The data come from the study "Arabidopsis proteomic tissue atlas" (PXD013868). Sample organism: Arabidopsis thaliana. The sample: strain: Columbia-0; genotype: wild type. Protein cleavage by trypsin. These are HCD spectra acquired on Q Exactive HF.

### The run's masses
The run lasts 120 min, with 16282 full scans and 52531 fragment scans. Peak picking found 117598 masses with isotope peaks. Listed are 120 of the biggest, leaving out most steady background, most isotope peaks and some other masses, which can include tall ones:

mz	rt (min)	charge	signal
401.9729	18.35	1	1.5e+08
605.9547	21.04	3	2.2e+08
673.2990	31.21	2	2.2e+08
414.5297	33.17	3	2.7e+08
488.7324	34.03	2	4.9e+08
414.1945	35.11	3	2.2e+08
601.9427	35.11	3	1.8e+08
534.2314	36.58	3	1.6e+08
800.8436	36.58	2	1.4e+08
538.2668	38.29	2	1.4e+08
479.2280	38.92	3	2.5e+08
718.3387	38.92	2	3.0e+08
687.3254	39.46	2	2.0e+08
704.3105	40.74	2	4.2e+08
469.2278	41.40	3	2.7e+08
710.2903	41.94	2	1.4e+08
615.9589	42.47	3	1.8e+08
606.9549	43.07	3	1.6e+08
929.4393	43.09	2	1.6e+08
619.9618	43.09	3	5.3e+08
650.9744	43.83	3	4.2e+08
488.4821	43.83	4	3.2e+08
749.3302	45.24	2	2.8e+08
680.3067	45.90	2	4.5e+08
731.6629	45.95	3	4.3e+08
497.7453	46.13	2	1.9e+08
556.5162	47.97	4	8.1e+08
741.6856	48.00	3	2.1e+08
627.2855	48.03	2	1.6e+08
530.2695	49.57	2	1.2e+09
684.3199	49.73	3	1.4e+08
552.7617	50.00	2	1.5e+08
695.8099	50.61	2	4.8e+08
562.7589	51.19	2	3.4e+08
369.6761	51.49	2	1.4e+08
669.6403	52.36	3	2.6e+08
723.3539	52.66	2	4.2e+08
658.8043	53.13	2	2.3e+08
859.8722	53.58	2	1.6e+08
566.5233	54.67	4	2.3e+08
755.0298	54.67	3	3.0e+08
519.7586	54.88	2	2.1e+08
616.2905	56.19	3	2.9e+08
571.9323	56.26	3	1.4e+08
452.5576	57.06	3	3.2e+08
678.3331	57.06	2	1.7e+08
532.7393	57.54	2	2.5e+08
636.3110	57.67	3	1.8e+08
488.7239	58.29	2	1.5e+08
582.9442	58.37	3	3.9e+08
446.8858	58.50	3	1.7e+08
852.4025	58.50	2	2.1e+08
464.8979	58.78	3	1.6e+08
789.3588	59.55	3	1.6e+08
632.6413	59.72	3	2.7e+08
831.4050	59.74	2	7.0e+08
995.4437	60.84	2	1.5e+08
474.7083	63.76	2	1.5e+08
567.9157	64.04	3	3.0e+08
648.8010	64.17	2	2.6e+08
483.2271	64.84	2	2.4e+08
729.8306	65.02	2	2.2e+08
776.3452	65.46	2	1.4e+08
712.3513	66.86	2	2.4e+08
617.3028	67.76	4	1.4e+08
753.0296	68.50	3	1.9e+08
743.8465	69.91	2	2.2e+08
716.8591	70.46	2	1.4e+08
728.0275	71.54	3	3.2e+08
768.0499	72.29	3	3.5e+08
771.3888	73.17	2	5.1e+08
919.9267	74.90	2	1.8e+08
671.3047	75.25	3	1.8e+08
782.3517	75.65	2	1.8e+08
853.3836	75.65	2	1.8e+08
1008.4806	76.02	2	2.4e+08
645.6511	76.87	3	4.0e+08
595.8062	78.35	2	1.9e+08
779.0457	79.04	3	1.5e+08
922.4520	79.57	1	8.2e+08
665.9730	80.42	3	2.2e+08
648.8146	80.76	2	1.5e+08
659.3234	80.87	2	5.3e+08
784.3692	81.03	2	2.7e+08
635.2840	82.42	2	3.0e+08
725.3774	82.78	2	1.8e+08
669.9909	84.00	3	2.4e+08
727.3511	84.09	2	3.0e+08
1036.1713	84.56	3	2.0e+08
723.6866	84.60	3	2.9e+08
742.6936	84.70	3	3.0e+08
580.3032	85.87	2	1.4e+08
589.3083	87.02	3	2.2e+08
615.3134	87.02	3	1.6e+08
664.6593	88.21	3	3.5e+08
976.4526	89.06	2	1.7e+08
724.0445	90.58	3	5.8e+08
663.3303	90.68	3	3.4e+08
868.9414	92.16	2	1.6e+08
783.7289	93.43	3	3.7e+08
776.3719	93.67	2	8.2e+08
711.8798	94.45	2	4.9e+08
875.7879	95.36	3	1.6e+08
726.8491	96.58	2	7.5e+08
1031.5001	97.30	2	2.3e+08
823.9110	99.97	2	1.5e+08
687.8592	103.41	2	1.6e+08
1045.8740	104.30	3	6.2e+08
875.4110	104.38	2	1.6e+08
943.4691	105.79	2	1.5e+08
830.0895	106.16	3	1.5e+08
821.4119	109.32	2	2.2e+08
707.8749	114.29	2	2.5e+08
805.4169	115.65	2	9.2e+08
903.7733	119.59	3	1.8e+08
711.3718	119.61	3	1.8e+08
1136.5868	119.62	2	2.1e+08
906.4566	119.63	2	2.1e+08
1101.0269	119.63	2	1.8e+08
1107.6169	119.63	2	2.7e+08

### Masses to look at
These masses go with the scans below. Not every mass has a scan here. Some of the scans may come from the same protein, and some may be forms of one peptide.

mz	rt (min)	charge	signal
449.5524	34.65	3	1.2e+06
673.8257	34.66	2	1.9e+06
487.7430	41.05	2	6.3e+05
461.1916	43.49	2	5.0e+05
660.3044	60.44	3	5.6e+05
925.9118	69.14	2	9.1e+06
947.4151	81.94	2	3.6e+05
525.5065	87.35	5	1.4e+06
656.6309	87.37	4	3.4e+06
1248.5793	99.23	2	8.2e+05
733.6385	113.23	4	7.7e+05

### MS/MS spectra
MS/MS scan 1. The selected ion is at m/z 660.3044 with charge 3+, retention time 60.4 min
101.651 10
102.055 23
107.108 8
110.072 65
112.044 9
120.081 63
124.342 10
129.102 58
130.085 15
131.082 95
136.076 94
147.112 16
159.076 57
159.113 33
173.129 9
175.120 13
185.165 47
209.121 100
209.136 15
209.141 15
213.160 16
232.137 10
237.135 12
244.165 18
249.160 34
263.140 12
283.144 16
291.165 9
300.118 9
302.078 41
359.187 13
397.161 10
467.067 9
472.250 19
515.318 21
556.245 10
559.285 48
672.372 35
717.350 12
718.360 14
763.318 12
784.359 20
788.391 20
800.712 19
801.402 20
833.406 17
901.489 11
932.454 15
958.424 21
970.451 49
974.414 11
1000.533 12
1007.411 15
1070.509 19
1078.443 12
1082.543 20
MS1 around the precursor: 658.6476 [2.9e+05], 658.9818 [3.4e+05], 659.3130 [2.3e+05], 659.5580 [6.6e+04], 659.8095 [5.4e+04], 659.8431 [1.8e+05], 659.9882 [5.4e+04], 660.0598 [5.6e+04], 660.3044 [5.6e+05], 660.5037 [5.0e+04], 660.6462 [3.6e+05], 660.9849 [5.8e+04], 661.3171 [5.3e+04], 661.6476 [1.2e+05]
Assignments: 102.055 immonium E, 129.102 y1-H2O, 130.085 y1-NH3, 147.112 y1, 244.165 y2, 359.187 b6^2+, 717.350 b6, 763.318 y6, 788.391 b7, 901.489 b8, 1007.411 y8, 1070.509 b10-NH3, 1078.443 y9
Sequence: KDTVC(+57.02)IALADETC(+57.02)EEPK
Probability correct: 0.90
From: Cell division control protein 48 homolog A (CDC48A, P54609) (or a close relative)

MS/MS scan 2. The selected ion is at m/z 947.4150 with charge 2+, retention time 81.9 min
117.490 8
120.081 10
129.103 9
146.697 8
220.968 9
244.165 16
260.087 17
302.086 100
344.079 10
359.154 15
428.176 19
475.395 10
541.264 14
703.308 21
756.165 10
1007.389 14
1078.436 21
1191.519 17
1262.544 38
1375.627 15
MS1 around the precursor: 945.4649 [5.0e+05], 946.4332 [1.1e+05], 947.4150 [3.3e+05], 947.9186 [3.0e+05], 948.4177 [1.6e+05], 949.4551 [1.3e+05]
Against scan 1, the neutral mass is about 85.08 Da lighter. The peaks in common include that scan's y2, y8 and y9. Shifted by that mass: scan 1's b7 to 703.308 (b6 here).
Assignments: 129.103 y1-H2O, 244.165 y2, 260.087 b2, 359.154 b3, 703.308 b6, 1007.389 y8, 1078.436 y9, 1191.519 y10, 1262.544 y11, 1375.627 y12
Sequence: (+43.01)-DTVC(+57.02)IALADETC(+57.02)EEPK
Probability correct: 0.85
From: Cell division control protein 48 homolog A (CDC48A, P54609) (or a close relative)

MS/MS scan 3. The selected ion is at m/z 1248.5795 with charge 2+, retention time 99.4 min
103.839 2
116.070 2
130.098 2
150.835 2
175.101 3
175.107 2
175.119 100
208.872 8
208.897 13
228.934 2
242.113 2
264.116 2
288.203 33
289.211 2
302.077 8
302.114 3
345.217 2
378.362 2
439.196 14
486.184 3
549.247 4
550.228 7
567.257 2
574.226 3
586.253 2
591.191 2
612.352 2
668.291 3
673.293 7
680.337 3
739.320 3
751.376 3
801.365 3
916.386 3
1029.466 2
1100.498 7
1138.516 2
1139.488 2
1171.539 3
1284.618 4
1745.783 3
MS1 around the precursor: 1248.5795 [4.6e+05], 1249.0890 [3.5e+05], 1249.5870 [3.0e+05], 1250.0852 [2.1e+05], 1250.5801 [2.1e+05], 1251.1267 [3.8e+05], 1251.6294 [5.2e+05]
Assignments: 175.119 y1, 288.203 y2, 439.196 y3, 549.247 y4-H2O, 550.228 y4-NH3, 567.257 y4, 574.226 b5, 673.293 b6, 680.337 y5, 751.376 y6, 916.386 b9, 1029.466 b10, 1100.498 b11, 1171.539 b12, 1284.618 b13, 1745.783 b17
Sequence: DTHGYVGADLAALC(+57.02)TEAALQC(+47.98)IR
Probability correct: 0.90
From: Cell division control protein 48 homolog A (CDC48A, P54609) (or a close relative)

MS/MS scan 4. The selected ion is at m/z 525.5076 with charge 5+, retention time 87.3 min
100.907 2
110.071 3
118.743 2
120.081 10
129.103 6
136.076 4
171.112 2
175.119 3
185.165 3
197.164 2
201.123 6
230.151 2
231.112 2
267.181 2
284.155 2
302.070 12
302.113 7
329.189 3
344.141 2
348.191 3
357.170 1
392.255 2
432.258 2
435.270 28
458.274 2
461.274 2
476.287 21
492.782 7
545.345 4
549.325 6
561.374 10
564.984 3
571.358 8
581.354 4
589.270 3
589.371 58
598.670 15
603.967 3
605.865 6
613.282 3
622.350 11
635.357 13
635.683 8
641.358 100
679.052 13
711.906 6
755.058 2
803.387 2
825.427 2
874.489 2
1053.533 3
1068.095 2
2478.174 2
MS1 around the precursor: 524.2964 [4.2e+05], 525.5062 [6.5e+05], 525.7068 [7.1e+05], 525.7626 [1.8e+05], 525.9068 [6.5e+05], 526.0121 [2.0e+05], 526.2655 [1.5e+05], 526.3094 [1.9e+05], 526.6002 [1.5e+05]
Assignments: 120.081 immonium F, 171.112 int. IG, 175.119 y1, 201.123 int. TV, 230.151 b2, 348.191 int. TVF, 435.270 y8^2+, 458.274 b4-H2O, 461.274 int. TVFI, 476.287 b4, 492.782 y9^2+, 549.325 y10^2+, 561.374 a5, 564.984 y15^3+, 571.358 b5-H2O, 581.354 y5-NH3, 589.371 b5, 598.670 y16^3+, 605.865 y11^2+, 622.350 y17^3+, 641.358 y18^3+, 679.052 y19^3+, 711.906 y13^2+
Sequence: KTVFIIGATNRPDIIDSALLRPGR
Probability correct: 0.99
From: Cell division control protein 48 homolog A (CDC48A, P54609) (or a close relative)

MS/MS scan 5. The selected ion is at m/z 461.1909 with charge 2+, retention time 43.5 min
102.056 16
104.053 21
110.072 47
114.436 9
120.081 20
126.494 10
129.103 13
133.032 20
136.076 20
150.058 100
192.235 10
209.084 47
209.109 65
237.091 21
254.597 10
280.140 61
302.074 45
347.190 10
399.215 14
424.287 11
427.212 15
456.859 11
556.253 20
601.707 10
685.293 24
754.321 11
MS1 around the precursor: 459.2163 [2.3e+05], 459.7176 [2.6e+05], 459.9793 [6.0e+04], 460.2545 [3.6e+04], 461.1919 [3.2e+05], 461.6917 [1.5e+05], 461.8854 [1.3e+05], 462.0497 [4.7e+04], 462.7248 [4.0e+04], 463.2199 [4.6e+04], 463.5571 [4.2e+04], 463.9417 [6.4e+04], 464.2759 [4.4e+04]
Assignments: 102.056 immonium E, 104.053 immonium M, 110.072 immonium H, 120.081 immonium F, 150.058 y1, 237.091 y2, 280.140 b3, 399.215 a4, 427.212 b4, 556.253 b5, 685.293 b6, 754.321 b7-H2O
Sequence: AAHFEESM
Probability correct: 0.99
From: Cell division control protein 48 homolog A (CDC48A, P54609) (or a close relative)

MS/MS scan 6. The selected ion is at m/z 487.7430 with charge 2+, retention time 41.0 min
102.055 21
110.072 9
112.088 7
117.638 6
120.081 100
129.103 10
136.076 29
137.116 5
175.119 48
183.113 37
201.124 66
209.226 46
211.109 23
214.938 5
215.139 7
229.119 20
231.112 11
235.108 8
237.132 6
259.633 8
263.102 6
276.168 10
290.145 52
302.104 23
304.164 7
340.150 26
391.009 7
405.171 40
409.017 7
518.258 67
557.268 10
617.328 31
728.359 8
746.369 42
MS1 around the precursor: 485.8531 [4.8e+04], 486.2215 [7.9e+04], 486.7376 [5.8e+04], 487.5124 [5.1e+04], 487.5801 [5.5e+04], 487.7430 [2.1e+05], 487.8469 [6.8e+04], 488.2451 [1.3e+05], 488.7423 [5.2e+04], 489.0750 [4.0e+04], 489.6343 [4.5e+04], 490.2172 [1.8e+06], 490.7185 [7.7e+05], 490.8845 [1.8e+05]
Assignments: 102.055 a1, 112.088 immonium R-NH3, 175.119 y1, 201.124 a2, 211.109 b2-H2O, 229.119 b2, 259.633 y4^2+, 290.145 y2, 340.150 b3-H2O, 405.171 y3, 518.258 y4, 617.328 y5, 728.359 y6-H2O, 746.369 y6
Sequence: EVEVIDDR
Probability correct: 0.99
From: Protein INVOLVED IN DE NOVO 2 (IDN2, Q8VZ79)

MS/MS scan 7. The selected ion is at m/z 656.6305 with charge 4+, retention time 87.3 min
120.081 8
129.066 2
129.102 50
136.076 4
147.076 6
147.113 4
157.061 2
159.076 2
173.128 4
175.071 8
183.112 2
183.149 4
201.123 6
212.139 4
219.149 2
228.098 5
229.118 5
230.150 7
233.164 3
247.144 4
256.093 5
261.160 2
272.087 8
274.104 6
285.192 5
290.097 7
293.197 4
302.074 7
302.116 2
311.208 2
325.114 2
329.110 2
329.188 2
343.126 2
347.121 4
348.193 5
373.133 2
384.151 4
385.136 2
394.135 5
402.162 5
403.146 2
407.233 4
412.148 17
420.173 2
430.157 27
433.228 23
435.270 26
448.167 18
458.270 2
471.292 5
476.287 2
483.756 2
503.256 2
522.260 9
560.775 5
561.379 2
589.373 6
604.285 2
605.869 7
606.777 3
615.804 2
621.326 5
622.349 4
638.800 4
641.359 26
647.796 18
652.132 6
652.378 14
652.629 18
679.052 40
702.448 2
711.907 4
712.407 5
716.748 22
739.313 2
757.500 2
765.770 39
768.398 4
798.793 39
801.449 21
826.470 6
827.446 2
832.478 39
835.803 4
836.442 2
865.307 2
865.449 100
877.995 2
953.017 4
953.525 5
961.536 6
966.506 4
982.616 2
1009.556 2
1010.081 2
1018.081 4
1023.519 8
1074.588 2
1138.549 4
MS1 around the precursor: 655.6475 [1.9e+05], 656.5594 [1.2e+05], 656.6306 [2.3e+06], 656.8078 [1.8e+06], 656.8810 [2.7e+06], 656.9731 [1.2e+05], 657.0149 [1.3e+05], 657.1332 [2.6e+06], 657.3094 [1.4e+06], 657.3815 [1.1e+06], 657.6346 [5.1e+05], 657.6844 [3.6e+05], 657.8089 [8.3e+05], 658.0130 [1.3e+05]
The same neutral mass as scan 4, in a different charge state and at about the same time. Recurring here: scan 4's b4, b5, y8^2+, y11^2+, y13^2+, y17^3+, y18^3+ and y19^3+.
Assignments: 120.081 immonium F, 212.139 b2-H2O, 230.150 b2, 256.093 int. DSA-H2O, 274.104 int. DSA, 311.208 b3-H2O, 348.193 int. TVF, 435.270 y8^2+, 476.287 b4, 561.379 a5, 589.373 b5, 605.869 y11^2+, 622.349 y17^3+, 641.359 y18^3+, 652.132 precursor-H2O^4+, 652.378 precursor-NH3^4+, 652.629 precursor-NH3^4+ M+1, 679.052 y19^3+, 702.448 b6, 711.907 y13^2+, 712.407 y13^2+ M+1, 716.748 y20^3+, 765.770 b21^3+, 798.793 y22^3+, 832.478 y23^3+, 877.995 b16^2+, 953.017 y18-NH3^2+, 953.525 y18-NH3^2+ M+1, 961.536 y18^2+, 1009.556 y19-NH3^2+, 1018.081 y19^2+
Sequence: KTVFIIGATNRPDIIDSALLRPGR
Probability correct: 0.90
From: Cell division control protein 48 homolog A (CDC48A, P54609) (or a close relative)
Probable co-eluting peptide: SSDGTPFVDM(+15.99)LK [z=2] - 147.113 y1, 175.071 b2, 290.097 b3, 347.121 b4, 407.233 y3, 448.167 b5, 522.260 y4, 621.326 y5, 768.398 y6, 865.449 y7, 1023.519 y9, 1138.549 y10

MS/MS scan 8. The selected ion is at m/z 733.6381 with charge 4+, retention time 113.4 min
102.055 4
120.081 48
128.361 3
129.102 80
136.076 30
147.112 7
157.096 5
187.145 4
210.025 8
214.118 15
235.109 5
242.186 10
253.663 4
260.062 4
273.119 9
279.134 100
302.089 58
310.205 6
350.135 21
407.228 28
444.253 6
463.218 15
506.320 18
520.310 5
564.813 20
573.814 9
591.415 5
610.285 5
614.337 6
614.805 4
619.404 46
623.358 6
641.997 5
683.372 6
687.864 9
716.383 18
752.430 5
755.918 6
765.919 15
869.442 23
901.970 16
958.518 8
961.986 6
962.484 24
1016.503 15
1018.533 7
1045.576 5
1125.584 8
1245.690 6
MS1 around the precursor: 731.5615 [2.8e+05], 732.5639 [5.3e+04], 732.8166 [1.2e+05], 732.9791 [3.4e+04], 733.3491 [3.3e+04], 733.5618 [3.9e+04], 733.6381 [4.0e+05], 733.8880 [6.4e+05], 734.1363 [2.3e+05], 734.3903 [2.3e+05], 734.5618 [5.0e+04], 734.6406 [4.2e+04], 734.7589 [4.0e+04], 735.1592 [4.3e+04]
Assignments: 102.055 immonium E, 120.081 b2-NH3^2+, 129.102 int. GV-CO, 136.076 immonium Y, 157.096 int. GV, 235.109 int. AY, 242.186 int. LK, 253.663 b4^2+, 273.119 int. TGN, 279.134 y2, 310.205 b5^2+, 350.135 int. DAY, 407.228 y3, 463.218 int. DAYL, 506.320 b4, 520.310 y4, 564.813 b10-H2O^2+, 573.814 b10^2+, 614.337 b11-H2O^2+, 619.404 b5, 623.358 b11^2+, 683.372 y5, 687.864 b12^2+, 716.383 b13^2+, 765.919 b14^2+, 869.442 y7, 901.970 b17^2+, 958.518 b18^2+, 1016.503 y8, 1045.576 b9, 1245.690 b11
Sequence: RVHILPVDDTVEGVTGNLFDAYLKPY
Probability correct: 0.99
From: Cell division control protein 48 homolog A (CDC48A, P54609) (or a close relative)

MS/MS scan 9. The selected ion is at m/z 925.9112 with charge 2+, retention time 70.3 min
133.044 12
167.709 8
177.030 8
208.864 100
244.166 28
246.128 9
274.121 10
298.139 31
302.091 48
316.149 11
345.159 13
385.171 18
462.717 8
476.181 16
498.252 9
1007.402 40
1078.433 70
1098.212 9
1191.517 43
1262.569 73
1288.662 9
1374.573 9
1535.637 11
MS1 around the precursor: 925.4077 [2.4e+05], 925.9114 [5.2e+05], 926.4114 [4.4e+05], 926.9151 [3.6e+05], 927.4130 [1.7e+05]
Relative to scan 2, this peptide measures about 43.01 Da lighter. The peaks in common include scan 2's y2, y8, y9, y10 and y11. Shifted by that mass: that scan's b3 to 316.149.
Assignments: 133.044 immonium C(cam), 244.166 y2, 246.128 int. C(+57.02)I-CO, 274.121 int. C(+57.02)I, 298.139 b3-H2O, 316.149 b3, 345.159 int. C(+57.02)IA, 476.181 b4, 1007.402 y8, 1078.433 y9, 1191.517 y10, 1262.569 y11
Sequence: DTVC(+57.02)IALADETC(+57.02)EEPK
Probability correct: 0.90
From: Cell division control protein 48 homolog A (CDC48A, P54609) (or a close relative)

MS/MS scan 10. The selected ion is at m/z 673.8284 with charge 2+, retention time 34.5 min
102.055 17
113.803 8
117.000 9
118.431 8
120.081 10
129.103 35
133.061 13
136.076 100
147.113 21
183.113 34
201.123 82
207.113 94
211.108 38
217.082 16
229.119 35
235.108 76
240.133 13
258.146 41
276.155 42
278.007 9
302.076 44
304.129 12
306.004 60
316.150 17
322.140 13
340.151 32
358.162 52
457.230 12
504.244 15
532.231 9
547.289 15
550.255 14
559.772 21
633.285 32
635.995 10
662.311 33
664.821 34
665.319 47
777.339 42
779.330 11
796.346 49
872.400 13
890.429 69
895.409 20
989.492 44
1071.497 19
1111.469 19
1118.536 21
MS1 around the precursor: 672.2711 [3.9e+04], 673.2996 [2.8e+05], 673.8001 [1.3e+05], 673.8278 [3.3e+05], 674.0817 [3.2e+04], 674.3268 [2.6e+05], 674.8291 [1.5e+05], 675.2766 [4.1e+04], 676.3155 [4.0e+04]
Compared with scan 6, the neutral mass is about 372.17 Da heavier. Recurring here: that scan's b2. Moved by the same mass: that scan's y1 to 547.289 (y4 here), y2 to 662.311 (y5 here), y3 to 777.339 (y6 here), y4 to 890.429 (y7 here), y5 to 989.492 (y8 here).
Assignments: 102.055 a1, 129.103 y1-H2O, 147.113 y1, 201.123 a2, 211.108 b2-H2O, 229.119 b2, 258.146 y2-H2O, 276.155 y2, 340.151 b3-H2O, 358.162 b3, 457.230 b4, 547.289 y4, 559.772 y9^2+, 662.311 y5, 664.821 precursor-H2O^2+, 665.319 precursor-NH3^2+, 777.339 y6, 890.429 y7, 989.492 y8, 1071.497 b9, 1118.536 y9
Sequence: EVEVIDDRDEK
Probability correct: 0.99
From: Protein INVOLVED IN DE NOVO 2 (IDN2, Q8VZ79)
Probable co-eluting peptide: YASEVYEKENN [z=2] - 133.061 y1, 235.108 b2, 322.140 b3, 504.244 y4, 550.255 b5, 633.285 y5, 796.346 y6

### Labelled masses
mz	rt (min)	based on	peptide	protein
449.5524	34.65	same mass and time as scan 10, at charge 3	EVEVIDDRDEK	IDN2
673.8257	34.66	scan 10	EVEVIDDRDEK	IDN2
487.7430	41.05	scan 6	EVEVIDDR	IDN2
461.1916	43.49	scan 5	AAHFEESM	CDC48A (or a close relative)
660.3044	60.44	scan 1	KDTVC(+57.02)IALADETC(+57.02)EEPK	CDC48A (or a close relative)
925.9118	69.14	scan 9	DTVC(+57.02)IALADETC(+57.02)EEPK	CDC48A (or a close relative)
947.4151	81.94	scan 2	(+43.01)-DTVC(+57.02)IALADETC(+57.02)EEPK	CDC48A (or a close relative)
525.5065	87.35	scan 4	KTVFIIGATNRPDIIDSALLRPGR	CDC48A (or a close relative)
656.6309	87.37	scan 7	KTVFIIGATNRPDIIDSALLRPGR	CDC48A (or a close relative)
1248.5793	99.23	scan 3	DTHGYVGADLAALC(+57.02)TEAALQC(+47.98)IR	CDC48A (or a close relative)
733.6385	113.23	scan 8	RVHILPVDDTVEGVTGNLFDAYLKPY	CDC48A (or a close relative)

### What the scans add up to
- Scans 1, 2, 3, 4, 5, 7, 8 and 9: 6 peptides of Cell division control protein 48 homolog A (CDC48A, P54609). These scans cover residues 69-85, 117-142, 405-427, 619-642 and 737-744 of its 809 residues. Each could also come from a close relative.
- Scans 6 and 10: 2 peptides of Protein INVOLVED IN DE NOVO 2 (IDN2, Q8VZ79). These scans cover residues 568-578 of its 647 residues.